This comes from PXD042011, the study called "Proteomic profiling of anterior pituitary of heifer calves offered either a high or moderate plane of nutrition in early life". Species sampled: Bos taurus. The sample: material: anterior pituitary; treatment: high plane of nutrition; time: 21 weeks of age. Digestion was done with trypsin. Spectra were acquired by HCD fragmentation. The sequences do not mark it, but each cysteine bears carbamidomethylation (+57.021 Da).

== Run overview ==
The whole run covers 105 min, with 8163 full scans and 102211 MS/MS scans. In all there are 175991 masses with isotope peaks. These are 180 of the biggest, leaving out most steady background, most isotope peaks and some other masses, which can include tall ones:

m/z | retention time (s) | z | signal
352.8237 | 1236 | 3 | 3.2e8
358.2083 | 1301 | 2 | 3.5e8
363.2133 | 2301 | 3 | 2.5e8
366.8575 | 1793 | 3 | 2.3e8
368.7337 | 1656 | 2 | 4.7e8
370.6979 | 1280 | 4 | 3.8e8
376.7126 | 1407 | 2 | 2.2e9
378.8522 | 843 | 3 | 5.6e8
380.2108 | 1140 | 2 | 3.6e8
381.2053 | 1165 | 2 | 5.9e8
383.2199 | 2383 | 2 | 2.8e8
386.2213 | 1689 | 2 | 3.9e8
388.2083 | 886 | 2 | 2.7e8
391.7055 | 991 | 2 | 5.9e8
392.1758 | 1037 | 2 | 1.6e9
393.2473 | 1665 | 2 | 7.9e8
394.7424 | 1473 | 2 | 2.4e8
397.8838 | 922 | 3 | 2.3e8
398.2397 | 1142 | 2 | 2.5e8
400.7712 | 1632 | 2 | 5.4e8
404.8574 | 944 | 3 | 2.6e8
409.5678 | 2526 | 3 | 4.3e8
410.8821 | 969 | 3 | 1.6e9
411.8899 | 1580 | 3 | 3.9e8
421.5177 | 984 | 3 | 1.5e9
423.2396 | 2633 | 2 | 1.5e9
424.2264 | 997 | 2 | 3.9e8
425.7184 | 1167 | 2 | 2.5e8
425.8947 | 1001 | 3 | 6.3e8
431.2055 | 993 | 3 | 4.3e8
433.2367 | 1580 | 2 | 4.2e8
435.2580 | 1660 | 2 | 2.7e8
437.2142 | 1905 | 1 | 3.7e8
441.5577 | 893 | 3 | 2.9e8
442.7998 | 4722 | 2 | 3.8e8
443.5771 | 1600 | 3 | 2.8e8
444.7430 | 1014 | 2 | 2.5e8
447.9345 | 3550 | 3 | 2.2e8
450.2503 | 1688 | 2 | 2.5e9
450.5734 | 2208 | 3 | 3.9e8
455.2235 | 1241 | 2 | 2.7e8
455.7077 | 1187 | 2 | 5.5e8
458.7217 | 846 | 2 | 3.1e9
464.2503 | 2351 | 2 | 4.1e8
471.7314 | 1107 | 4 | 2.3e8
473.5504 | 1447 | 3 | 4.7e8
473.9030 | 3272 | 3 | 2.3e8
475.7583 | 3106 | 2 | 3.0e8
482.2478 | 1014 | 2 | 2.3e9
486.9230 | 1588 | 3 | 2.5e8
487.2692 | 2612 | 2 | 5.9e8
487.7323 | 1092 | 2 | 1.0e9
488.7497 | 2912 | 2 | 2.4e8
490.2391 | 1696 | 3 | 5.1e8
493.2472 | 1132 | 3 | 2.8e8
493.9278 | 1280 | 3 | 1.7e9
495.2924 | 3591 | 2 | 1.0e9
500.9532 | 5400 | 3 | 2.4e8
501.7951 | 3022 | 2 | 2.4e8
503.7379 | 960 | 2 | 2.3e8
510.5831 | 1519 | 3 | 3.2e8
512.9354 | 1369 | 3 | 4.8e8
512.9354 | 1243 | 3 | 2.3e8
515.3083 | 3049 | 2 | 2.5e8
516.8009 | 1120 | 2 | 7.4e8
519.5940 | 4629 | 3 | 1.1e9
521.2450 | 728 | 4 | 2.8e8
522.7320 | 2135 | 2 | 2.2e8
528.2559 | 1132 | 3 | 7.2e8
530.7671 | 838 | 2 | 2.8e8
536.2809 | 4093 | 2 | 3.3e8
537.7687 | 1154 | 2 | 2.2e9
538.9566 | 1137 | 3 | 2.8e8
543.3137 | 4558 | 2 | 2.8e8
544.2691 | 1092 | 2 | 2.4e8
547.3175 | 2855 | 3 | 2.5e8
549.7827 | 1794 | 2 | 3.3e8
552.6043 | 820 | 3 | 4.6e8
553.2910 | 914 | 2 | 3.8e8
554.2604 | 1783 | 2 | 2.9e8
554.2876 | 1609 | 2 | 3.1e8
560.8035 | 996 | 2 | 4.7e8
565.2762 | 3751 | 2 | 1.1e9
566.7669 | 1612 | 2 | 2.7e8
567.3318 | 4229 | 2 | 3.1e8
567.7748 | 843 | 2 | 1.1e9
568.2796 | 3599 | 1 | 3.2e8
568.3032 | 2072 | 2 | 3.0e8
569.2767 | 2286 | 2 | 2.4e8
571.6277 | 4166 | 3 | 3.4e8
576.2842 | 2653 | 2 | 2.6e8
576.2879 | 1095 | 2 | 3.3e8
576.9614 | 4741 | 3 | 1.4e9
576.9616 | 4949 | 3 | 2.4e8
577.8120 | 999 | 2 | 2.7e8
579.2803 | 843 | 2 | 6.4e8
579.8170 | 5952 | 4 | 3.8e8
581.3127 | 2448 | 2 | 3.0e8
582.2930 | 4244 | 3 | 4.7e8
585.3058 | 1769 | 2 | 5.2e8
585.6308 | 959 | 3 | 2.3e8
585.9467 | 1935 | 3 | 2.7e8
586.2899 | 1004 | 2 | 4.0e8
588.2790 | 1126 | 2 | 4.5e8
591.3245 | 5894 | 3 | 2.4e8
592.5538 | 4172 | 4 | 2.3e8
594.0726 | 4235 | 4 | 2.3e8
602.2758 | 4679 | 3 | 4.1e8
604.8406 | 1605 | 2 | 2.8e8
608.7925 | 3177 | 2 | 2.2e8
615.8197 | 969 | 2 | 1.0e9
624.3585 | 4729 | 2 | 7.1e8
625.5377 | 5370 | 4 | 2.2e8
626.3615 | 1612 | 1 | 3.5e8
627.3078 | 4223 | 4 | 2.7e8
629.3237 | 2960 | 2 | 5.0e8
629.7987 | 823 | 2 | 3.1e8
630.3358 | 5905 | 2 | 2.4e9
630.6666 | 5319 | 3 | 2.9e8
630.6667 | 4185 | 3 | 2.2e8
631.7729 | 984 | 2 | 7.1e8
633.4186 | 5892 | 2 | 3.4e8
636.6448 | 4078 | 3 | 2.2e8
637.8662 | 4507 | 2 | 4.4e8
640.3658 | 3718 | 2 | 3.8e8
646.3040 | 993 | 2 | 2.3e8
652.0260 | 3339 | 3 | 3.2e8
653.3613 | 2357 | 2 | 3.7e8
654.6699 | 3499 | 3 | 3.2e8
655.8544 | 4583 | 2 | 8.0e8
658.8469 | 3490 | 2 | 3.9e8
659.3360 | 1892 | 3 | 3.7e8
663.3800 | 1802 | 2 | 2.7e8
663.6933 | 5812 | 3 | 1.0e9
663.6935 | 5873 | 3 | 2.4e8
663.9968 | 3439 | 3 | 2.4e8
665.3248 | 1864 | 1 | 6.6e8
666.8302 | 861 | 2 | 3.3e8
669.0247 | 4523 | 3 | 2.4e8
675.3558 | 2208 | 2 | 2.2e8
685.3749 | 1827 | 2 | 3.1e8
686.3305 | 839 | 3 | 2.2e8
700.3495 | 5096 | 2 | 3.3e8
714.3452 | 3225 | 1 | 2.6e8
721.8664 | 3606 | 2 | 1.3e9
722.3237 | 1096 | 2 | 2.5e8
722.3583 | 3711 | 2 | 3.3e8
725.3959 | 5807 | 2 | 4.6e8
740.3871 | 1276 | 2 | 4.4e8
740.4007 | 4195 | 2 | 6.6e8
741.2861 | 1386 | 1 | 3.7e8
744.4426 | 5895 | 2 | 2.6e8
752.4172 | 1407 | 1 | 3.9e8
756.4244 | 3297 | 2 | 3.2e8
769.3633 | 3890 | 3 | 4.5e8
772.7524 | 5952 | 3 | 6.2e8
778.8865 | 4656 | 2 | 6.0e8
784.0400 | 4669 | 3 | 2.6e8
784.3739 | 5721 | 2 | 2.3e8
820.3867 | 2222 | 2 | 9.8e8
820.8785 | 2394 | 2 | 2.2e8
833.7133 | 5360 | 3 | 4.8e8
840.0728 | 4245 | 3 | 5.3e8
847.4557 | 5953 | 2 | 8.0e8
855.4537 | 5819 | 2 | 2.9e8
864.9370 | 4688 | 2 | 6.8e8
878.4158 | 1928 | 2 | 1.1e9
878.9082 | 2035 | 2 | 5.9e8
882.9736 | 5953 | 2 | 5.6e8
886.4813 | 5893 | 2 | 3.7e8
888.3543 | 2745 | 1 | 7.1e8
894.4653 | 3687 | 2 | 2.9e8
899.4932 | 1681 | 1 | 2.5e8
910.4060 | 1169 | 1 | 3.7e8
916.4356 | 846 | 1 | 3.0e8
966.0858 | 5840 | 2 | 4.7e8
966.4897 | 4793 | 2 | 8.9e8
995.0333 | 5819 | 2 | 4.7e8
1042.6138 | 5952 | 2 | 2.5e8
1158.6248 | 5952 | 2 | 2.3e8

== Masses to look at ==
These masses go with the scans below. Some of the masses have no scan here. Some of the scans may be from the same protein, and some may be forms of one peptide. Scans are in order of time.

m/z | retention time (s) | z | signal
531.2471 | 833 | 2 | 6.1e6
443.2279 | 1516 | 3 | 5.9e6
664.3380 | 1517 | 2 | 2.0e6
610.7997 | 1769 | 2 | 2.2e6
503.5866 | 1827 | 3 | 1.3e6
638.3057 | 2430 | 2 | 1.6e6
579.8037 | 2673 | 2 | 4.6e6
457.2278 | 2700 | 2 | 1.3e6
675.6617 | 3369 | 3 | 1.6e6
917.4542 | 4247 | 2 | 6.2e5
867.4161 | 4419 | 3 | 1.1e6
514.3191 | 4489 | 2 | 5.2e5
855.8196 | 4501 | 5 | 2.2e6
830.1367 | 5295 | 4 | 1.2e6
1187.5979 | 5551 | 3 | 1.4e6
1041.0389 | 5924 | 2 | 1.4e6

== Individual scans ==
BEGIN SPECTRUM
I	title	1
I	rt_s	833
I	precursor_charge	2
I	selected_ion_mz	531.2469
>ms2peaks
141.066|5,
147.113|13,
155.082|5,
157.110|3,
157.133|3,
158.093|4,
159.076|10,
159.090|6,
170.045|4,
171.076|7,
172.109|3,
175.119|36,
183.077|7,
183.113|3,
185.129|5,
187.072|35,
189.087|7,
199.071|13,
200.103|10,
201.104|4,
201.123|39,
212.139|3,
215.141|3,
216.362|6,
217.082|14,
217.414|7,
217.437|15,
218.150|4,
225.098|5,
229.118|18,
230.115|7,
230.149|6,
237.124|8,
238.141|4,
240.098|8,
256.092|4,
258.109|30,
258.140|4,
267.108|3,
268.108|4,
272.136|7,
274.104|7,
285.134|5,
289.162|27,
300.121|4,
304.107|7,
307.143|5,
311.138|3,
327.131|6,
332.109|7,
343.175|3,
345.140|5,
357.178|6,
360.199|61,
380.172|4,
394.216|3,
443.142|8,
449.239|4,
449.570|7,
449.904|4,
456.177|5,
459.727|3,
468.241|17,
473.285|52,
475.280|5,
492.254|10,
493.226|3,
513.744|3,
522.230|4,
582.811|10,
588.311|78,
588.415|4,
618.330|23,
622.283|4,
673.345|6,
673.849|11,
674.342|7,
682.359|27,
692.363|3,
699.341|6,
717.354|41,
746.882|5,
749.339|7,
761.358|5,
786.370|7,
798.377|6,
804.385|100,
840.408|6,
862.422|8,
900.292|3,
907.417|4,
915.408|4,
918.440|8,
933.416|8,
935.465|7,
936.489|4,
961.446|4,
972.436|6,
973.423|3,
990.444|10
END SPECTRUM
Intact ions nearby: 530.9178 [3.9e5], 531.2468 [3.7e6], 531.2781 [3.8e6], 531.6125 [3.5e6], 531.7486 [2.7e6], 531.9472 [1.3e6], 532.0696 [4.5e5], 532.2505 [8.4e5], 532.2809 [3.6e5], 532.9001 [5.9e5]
Likeliest peptide: AGESEDLANR
Estimated probability: 99%
Peak identities: 175.119 [y1], 289.162 [y2], 360.199 [y3], 473.285 [y4], 588.311 [y5], 717.354 [y6], 804.385 [y7], 990.444 [y9], 258.109 [b3], 345.140 [b4], 157.110 [y1-H2O], 158.093 [y1-NH3], 272.136 [y2-NH3], 343.175 [y3-NH3], 699.341 [y6-H2O], 786.370 [y7-H2O], 972.436 [y9-H2O], 973.423 [y9-NH3], 240.098 [b3-H2O], 327.131 [b4-H2O], 456.177 [b5-H2O], 230.115 [a3], 157.133 [int LA-CO], 159.076 [int GE-CO], 185.129 [int LA], 187.072 [int GE], 189.087 [int ES-CO], 199.071 [int ES-H2O], 201.123 [int DL-CO], 217.082 [int ES], 229.118 [int DL], 256.092 [int GES-H2O], 274.104 [int GES], 332.109 [int SED]

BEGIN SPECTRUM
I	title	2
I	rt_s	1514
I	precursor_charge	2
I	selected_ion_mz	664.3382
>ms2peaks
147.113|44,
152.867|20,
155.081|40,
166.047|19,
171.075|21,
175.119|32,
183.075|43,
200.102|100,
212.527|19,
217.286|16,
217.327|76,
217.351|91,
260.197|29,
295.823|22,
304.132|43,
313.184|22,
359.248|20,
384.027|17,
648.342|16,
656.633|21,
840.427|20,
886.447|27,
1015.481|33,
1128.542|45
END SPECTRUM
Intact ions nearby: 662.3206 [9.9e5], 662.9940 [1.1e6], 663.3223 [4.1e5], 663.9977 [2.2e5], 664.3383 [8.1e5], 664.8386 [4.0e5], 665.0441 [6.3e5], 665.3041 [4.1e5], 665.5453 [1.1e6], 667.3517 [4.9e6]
Likeliest peptide: AQLETHMEQLK
Estimated probability: 99%
Peak identities: 147.113 [y1], 260.197 [y2], 648.342 [y5], 886.447 [y7], 1015.481 [y8], 200.102 [b2], 313.184 [b3], 183.075 [b2-NH3]

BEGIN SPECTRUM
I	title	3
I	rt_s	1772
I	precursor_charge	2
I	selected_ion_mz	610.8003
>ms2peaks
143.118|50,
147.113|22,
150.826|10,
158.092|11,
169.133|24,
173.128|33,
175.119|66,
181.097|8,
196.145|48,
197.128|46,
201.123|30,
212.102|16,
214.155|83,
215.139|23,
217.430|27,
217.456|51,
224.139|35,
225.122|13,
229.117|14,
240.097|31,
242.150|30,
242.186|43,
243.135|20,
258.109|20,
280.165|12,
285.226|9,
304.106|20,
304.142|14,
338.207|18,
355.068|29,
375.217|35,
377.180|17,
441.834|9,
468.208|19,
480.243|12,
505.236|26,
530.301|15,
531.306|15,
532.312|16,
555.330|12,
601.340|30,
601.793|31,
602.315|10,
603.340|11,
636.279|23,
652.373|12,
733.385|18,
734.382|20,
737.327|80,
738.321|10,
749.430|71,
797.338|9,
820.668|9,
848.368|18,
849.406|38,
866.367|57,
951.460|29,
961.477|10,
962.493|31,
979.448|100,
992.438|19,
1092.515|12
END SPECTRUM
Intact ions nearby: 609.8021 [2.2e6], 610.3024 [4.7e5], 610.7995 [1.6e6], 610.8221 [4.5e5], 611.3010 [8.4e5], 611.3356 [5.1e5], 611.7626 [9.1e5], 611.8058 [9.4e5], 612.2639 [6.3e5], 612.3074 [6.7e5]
Likeliest peptide: QILETMQSDR
Estimated probability: 99%
Peak identities: 175.119 [y1], 377.180 [y3], 505.236 [y4], 636.279 [y5], 737.327 [y6], 866.367 [y7], 979.448 [y8], 242.150 [b2], 158.092 [y1-NH3], 848.368 [y7-H2O], 224.139 [b2-H2O], 225.122 [b2-NH3], 338.207 [b3-NH3], 214.155 [a2], 601.793 [parent-H2O++]

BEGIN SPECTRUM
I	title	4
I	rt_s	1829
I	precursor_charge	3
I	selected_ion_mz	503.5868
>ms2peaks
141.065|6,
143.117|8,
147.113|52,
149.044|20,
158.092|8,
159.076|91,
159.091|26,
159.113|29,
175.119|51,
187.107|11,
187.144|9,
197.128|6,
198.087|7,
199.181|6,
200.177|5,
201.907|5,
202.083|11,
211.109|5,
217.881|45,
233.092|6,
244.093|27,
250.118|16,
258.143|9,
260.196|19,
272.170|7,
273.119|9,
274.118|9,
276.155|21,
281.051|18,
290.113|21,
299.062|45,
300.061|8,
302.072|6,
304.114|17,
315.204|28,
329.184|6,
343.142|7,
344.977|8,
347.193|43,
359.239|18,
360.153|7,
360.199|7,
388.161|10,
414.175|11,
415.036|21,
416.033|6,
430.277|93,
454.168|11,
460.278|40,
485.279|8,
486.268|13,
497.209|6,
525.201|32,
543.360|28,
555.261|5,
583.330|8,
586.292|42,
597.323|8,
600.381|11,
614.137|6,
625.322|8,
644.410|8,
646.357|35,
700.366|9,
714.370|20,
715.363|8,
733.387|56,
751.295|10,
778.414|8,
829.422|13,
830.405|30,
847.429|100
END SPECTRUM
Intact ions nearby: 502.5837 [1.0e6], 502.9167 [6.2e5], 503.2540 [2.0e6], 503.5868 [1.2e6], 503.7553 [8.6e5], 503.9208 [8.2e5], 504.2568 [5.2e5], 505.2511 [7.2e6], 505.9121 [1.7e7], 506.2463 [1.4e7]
Likeliest peptide: GGSHDAPENTLAAIR
Estimated probability: 99%
Peak identities: 175.119 [y1], 359.239 [y3], 430.277 [y4], 543.360 [y5], 644.410 [y6], 202.083 [b3], 454.168 [b5], 525.201 [b6], 751.295 [b8], 158.092 [y1-NH3], 497.209 [a6]
Probably co-isolated: SANSWLAEK (2+), giving 147.113 [y1], 159.076 [b2], 273.119 [b3], 276.155 [y2], 347.193 [y3], 360.153 [b4], 460.278 [y4], 646.357 [y5], 733.387 [y6], 847.429 [y7]

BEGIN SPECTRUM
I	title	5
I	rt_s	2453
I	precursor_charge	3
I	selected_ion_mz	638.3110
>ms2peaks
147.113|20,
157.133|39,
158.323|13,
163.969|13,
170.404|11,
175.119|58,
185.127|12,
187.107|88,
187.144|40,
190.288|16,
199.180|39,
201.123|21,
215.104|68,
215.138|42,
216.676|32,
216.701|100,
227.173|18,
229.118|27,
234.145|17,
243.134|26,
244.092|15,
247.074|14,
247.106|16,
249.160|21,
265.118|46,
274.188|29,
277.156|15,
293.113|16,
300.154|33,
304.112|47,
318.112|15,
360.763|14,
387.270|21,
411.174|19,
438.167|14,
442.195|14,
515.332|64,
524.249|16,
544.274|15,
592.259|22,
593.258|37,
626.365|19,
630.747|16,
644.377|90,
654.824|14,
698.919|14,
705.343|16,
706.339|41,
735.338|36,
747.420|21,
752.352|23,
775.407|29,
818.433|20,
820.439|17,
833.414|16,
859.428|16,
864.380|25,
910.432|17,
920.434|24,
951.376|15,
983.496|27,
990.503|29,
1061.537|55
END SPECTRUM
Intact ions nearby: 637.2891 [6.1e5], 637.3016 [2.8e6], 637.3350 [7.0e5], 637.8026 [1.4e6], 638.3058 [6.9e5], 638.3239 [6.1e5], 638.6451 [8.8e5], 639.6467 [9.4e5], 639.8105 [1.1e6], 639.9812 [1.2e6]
Likeliest peptide: LADSHVESANNMEQLVR
Estimated probability: 99%
Peak identities: 175.119 [y1], 274.188 [y2], 387.270 [y3], 515.332 [y4], 644.377 [y5], 775.407 [y6], 185.127 [b2], 300.154 [b3], 524.249 [b5], 752.352 [b7], 910.432 [b9], 626.365 [y5-H2O], 157.133 [a2]

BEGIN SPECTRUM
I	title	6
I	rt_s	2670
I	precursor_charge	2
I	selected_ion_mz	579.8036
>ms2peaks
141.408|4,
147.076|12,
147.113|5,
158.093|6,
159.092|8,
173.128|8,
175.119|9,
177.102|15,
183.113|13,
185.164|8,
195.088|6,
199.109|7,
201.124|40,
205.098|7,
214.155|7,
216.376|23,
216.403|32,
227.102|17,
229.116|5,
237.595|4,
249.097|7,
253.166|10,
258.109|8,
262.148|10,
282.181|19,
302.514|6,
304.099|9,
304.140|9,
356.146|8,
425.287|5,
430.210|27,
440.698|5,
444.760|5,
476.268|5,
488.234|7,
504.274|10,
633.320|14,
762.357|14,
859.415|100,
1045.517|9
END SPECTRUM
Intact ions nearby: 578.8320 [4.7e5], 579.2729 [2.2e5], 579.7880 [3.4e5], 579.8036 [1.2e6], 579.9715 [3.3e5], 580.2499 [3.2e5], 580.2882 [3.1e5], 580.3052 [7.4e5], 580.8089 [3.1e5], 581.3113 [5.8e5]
Likeliest peptide: LSVPEELESR
Estimated probability: 99%
Peak identities: 175.119 [y1], 262.148 [y2], 504.274 [y4], 633.320 [y5], 762.357 [y6], 859.415 [y7], 430.210 [y7++], 1045.517 [y9], 201.124 [b2], 158.093 [y1-NH3], 183.113 [b2-H2O], 282.181 [b3-H2O], 173.128 [a2], 199.109 [int PE-CO], 227.102 [int PE], 356.146 [int PEE]

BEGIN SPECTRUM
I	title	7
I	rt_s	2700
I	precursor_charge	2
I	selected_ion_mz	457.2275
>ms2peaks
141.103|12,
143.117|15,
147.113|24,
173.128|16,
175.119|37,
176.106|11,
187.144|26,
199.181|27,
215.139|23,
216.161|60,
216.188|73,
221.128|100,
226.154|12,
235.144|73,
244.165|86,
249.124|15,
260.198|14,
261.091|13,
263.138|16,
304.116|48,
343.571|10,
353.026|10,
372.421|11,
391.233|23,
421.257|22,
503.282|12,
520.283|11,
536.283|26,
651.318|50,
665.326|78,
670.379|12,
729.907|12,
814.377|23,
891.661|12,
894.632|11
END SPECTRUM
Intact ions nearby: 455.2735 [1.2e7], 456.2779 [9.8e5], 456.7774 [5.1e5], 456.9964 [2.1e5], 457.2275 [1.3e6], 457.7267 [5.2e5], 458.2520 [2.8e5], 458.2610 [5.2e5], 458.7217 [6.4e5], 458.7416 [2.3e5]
Likeliest peptide: VYMEFPK
Estimated probability: 99%
Peak identities: 147.113 [y1], 244.165 [y2], 391.233 [y3], 651.318 [y5], 814.377 [y6], 263.138 [b2], 226.154 [y2-H2O], 235.144 [a2]

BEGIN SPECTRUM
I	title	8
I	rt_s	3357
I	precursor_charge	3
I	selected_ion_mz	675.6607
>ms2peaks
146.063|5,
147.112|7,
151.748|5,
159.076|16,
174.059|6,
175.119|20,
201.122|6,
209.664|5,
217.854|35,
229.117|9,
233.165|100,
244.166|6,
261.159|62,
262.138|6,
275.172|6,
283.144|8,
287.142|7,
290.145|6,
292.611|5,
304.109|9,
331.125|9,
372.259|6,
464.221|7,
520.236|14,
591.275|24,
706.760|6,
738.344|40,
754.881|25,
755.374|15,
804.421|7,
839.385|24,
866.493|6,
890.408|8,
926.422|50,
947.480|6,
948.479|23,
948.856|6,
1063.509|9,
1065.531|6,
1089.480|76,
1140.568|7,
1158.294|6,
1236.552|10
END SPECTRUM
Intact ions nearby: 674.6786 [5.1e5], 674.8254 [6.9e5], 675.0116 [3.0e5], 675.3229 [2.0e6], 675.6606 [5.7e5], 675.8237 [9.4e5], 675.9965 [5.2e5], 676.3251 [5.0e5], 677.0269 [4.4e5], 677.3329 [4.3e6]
Likeliest peptide: TGGDSVPAEAHQALQVAMDK
Estimated probability: 90%
Peak identities: 147.112 [y1], 262.138 [y2], 464.221 [y4], 804.421 [y7], 1140.568 [y10], 754.881 [y14++], 159.076 [b2], 331.125 [b4]

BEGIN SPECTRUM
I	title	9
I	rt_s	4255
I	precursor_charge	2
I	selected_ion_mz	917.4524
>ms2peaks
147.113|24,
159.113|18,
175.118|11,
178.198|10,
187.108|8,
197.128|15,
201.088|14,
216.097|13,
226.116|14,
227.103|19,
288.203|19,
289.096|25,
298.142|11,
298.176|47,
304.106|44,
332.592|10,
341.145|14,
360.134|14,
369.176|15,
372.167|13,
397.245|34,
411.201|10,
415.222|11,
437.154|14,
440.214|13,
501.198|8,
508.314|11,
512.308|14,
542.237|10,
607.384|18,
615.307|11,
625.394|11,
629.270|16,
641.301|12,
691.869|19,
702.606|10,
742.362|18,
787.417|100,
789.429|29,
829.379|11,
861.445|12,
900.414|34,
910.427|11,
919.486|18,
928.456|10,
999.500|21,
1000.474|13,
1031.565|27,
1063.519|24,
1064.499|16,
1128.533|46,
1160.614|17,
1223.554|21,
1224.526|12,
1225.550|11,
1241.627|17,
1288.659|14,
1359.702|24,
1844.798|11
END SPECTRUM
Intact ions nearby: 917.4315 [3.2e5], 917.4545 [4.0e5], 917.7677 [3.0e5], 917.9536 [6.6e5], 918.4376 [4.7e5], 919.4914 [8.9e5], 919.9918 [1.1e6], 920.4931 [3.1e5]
Likeliest peptide: SVCQAQELETSLAELR
Estimated probability: 90%
Peak identities: 175.118 [y1], 288.203 [y2], 789.429 [y7], 1031.565 [y9], 1160.614 [y10], 1288.659 [y11], 1359.702 [y12], 187.108 [b2], 159.113 [a2]

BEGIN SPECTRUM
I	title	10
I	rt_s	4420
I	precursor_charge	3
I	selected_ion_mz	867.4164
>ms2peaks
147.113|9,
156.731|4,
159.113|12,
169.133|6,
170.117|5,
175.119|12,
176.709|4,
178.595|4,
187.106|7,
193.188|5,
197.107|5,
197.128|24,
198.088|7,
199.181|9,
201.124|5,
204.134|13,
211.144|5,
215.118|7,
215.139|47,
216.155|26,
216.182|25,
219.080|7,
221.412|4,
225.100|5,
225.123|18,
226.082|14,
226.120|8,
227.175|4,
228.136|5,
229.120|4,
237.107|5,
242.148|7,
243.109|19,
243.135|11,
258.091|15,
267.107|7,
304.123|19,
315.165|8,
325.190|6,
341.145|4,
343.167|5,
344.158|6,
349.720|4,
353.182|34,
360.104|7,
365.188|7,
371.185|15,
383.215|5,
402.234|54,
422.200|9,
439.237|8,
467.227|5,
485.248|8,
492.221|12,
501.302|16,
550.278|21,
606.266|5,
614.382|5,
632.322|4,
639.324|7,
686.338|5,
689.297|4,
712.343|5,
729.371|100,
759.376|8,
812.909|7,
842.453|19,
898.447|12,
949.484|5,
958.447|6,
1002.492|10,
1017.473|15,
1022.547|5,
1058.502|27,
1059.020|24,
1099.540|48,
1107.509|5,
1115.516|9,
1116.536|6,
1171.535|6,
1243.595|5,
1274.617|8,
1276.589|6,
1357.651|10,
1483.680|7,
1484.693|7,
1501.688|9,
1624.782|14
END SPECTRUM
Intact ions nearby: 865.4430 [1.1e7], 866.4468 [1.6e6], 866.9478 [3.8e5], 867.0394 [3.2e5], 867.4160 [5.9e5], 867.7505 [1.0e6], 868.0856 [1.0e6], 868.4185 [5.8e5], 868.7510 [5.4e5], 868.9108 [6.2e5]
Likeliest peptide: EIQNPQEHPGLGSNPCIPFFYR
Estimated probability: 99%
Peak identities: 175.119 [y1], 485.248 [y3], 632.322 [y4], 729.371 [y5], 365.188 [y5++], 842.453 [y6], 1002.492 [y7], 1099.540 [y8], 550.278 [y8++], 1357.651 [y11], 1624.782 [y14], 812.909 [y14++], 1115.516 [y19++], 243.135 [b2], 1243.595 [b11], 1501.688 [b14], 1058.502 [b19++], 712.343 [y5-NH3], 225.123 [b2-H2O], 353.182 [b3-H2O], 467.227 [b4-H2O], 958.447 [b8-H2O], 1483.680 [b14-H2O], 1484.693 [b14-NH3], 215.139 [a2], 211.144 [int IP], 226.120 [int PQ], 228.136 [int GLG], 242.148 [int IQ], 243.109 [int QN], 258.091 [int PC], 267.107 [int EH], 315.165 [int GLGS], 325.190 [int PGLG], 492.221 [int PQEH]

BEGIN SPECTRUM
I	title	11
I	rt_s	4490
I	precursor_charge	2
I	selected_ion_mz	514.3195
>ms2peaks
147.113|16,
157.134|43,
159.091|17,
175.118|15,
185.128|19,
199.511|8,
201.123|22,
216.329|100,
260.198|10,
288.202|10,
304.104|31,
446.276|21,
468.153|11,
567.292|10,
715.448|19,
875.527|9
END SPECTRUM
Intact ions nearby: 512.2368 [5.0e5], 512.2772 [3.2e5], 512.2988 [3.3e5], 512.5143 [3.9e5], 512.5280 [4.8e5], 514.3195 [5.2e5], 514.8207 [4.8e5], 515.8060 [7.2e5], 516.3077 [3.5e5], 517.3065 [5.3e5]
Likeliest peptide: ALQGLVWLK
Estimated probability: 90%
Peak identities: 147.113 [y1], 260.198 [y2], 446.276 [y3], 715.448 [y6], 185.128 [b2], 157.134 [a2], 159.091 [imm W]

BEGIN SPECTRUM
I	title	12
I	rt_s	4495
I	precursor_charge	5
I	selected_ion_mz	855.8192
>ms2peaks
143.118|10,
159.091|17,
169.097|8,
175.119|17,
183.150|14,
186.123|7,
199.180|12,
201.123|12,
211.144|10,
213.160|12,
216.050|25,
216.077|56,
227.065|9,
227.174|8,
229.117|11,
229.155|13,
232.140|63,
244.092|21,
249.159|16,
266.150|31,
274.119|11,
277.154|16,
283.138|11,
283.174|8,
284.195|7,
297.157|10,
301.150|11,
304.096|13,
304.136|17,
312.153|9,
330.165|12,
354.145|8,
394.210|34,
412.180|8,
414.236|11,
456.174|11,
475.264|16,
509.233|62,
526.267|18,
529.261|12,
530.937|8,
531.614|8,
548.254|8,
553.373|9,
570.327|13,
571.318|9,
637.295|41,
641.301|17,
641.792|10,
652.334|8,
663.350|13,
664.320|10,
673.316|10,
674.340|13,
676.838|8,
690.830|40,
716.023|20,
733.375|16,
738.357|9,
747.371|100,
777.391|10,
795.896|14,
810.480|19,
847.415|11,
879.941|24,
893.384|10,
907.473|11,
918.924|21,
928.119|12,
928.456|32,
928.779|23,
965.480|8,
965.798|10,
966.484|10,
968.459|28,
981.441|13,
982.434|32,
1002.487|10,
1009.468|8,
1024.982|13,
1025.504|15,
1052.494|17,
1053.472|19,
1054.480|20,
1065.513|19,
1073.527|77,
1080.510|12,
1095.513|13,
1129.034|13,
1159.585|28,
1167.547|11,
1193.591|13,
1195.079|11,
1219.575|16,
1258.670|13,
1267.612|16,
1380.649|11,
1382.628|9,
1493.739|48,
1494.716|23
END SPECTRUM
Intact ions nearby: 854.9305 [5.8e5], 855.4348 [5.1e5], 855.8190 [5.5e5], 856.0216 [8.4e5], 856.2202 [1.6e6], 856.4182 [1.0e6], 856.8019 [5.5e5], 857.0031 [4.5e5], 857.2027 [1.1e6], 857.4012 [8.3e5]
Likeliest peptide: DGKLN[Deamidated]GSEVGHWVLPPAQDQPLVEANHLLHESDTDKDGR
Estimated probability: 90%
Peak identities: 175.119 [y1], 232.140 [y2], 475.264 [y4], 159.091 [y4+++], 893.384 [y8], 918.924 [y16++], 968.459 [y17++], 1073.527 [y19++], 716.023 [y19+++], 1195.079 [y21++], 928.119 [y25+++], 965.798 [y26+++], 301.150 [b3], 414.236 [b4], 529.261 [b5], 673.316 [b7], 1095.513 [b11], 548.254 [b11++], 641.301 [b12++], 1380.649 [b13], 690.830 [b13++], 1493.739 [b14], 747.371 [b14++], 795.896 [b15++], 530.937 [b15+++], 879.941 [b17++], 1065.513 [b20++], 1267.612 [b35+++], 1129.034 [y20-NH3++], 283.138 [b3-H2O], 738.357 [b14-H2O++], 266.150 [int PPA], 297.157 [int PAQ], 394.210 [int PPAQ], 412.180 [int PAQD], 509.233 [int PPAQD], 637.295 [int PPAQDQ], 928.456 [y25+++ isotope]

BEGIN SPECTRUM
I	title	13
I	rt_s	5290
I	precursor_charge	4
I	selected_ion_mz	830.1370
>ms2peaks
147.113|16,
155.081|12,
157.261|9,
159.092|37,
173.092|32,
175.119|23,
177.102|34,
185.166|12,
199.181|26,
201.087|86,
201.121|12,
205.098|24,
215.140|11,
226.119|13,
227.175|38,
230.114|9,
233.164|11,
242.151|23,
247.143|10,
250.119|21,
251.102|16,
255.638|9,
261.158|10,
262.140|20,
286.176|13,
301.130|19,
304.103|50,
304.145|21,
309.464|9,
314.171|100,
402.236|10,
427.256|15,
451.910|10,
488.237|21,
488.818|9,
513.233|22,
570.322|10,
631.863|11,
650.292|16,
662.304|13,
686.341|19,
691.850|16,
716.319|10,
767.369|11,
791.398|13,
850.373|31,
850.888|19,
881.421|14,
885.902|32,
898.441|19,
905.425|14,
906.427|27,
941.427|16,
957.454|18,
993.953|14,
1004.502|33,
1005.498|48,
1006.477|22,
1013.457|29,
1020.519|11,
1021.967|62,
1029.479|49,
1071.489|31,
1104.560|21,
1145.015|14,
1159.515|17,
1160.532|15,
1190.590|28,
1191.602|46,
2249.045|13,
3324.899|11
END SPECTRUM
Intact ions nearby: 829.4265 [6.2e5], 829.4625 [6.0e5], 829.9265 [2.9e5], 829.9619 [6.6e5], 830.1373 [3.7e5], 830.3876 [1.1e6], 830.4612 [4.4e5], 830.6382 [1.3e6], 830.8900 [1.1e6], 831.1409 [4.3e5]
Likeliest peptide: AEILGNWNMFVGSQATNYGEDLTRHHDEL
Estimated probability: 90%
Peak identities: 513.233 [y4], 650.292 [y5], 1020.519 [y8], 850.373 [y14++], 885.902 [y15++], 1021.967 [y18++], 1071.489 [y19++], 1145.015 [y20++], 201.087 [b2], 314.171 [b3], 427.256 [b4], 898.441 [b8], 1029.479 [b9], 941.427 [y16-NH3++], 1013.457 [y18-NH3++], 767.369 [b7-NH3], 881.421 [b8-NH3], 1159.515 [b10-NH3], 173.092 [a2], 286.176 [a3], 199.181 [int IL-CO], 215.140 [int LT], 227.175 [int IL], 247.143 [int FV], 301.130 [int NW], 159.092 [imm W]

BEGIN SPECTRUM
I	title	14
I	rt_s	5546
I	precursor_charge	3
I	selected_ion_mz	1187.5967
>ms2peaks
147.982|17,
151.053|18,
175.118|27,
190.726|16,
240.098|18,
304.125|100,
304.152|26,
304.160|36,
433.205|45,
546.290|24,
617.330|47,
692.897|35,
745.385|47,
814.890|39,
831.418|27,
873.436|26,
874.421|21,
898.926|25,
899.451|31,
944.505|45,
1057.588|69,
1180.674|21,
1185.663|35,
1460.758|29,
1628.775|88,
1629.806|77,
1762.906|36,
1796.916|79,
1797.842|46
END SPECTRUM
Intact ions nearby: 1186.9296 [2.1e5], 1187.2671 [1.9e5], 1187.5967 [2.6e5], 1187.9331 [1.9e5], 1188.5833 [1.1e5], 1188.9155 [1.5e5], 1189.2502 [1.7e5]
Likeliest peptide: KLEMSELLLQQFSSQPAPDSSQQLQQALEER picked at isotope +2
Estimated probability: 90%
Peak identities: 175.118 [y1], 304.160 [y2], 433.205 [y3], 546.290 [y4], 617.330 [y5], 745.385 [y6], 873.436 [y7], 1628.775 [y14], 814.890 [y14++], 898.926 [y16++], 831.418 [b7], 944.505 [b8], 1057.588 [b9], 1185.663 [b10], 1460.758 [b12], 1762.906 [b15]

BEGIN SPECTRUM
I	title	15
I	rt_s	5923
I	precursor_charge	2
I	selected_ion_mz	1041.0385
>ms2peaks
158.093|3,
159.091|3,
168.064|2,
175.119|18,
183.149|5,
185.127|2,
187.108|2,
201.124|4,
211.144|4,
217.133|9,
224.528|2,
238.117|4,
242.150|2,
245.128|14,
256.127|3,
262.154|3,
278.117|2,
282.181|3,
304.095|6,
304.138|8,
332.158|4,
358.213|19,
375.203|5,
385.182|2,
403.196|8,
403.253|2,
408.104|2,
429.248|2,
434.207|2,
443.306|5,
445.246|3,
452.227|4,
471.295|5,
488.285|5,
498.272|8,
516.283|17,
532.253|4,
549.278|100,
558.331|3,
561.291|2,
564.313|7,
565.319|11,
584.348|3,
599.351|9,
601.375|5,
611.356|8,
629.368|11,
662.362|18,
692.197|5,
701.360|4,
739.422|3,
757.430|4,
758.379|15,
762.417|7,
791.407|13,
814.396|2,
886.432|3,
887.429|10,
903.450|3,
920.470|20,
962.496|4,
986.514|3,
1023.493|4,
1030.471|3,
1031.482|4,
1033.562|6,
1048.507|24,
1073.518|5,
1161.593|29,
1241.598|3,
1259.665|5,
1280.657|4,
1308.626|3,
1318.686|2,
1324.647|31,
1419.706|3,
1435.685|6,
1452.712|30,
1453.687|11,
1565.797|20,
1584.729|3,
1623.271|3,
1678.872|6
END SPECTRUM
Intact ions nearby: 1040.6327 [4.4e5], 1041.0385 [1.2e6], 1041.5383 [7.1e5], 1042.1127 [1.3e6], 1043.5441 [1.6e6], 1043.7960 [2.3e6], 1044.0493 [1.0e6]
Likeliest peptide: ASPFLLQYIQEEIPNYR
Estimated probability: 99%
Peak identities: 175.119 [y1], 452.227 [y3], 549.278 [y4], 662.362 [y5], 791.407 [y6], 1048.507 [y8], 1161.593 [y9], 1324.647 [y10], 1452.712 [y11], 1565.797 [y12], 1678.872 [y13], 256.127 [b3], 403.196 [b4], 516.283 [b5], 629.368 [b6], 757.430 [b7], 920.470 [b8], 1033.562 [b9], 1419.706 [b12], 158.093 [y1-NH3], 532.253 [y4-NH3], 1031.482 [y8-NH3], 1435.685 [y11-NH3], 238.117 [b3-H2O], 385.182 [b4-H2O], 498.272 [b5-H2O], 611.356 [b6-H2O], 739.422 [b7-H2O], 903.450 [b8-NH3], 375.203 [a4], 488.285 [a5], 601.375 [a6], 183.149 [int IP-CO], 211.144 [int IP], 217.133 [int PF-CO], 242.150 [int LQ], 245.128 [int PF], 332.158 [int SPF], 358.213 [int PFL], 445.246 [int SPFL], 471.295 [int PFLL], 599.351 [int PFLLQ], 762.417 [int PFLLQY]

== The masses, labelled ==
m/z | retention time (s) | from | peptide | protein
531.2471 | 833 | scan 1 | AGESEDLANR | GOLGA2
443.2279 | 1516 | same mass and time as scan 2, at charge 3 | AQLETHMEQLK | GOLGA2
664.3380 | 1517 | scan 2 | AQLETHMEQLK | GOLGA2
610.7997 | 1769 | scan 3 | QILETMQSDR | GOLGA2
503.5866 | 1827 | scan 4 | GGSHDAPENTLAAIR | GDE1
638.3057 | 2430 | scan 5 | LADSHVESANNMEQLVR | LAMC2
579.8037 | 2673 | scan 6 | LSVPEELESR | GOLGA2
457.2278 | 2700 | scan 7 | VYMEFPK | GDE1
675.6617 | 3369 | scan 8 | TGGDSVPAEAHQALQVAMDK | GOLGA2
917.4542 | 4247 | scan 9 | SVCQAQELETSLAELR | GOLGA2
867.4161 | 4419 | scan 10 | EIQNPQEHPGLGSNPCIPFFYR | GOLGA2
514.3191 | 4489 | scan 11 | ALQGLVWLK | RUFY2
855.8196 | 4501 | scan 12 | DGKLN[Deamidated]GSEVGHWVLPPAQDQPLVEANHLLHESDTDKDGR | RCN3
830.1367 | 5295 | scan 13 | AEILGNWNMFVGSQATNYGEDLTRHHDEL | RCN3
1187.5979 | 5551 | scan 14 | KLEMSELLLQQFSSQPAPDSSQQLQQALEER picked at isotope +2 | GOLGA2
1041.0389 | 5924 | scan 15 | ASPFLLQYIQEEIPNYR | PRPSAP1

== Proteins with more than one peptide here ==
- Scans 1, 2, 3, 6, 8, 9, 10 and 14: 8 peptides of Golgin A2 (GOLGA2, A0A3Q1LTM9). These scans cover residues 282-291, 375-416, 461-476, 556-565, 755-764, 819-838 and 999-1020 of its 1032 residues.
- Scans 4 and 7: 2 peptides of Glycerophosphodiester phosphodiesterase 1 (GDE1, Q3T0T0). These scans cover residues 72-86 and 189-195 of its 331 residues.
- Scans 12 and 13: 2 peptides of Reticulocalbin-3 (RCN3, Q2KJ39). These scans cover residues 258-296 and 300-328 of its 328 residues.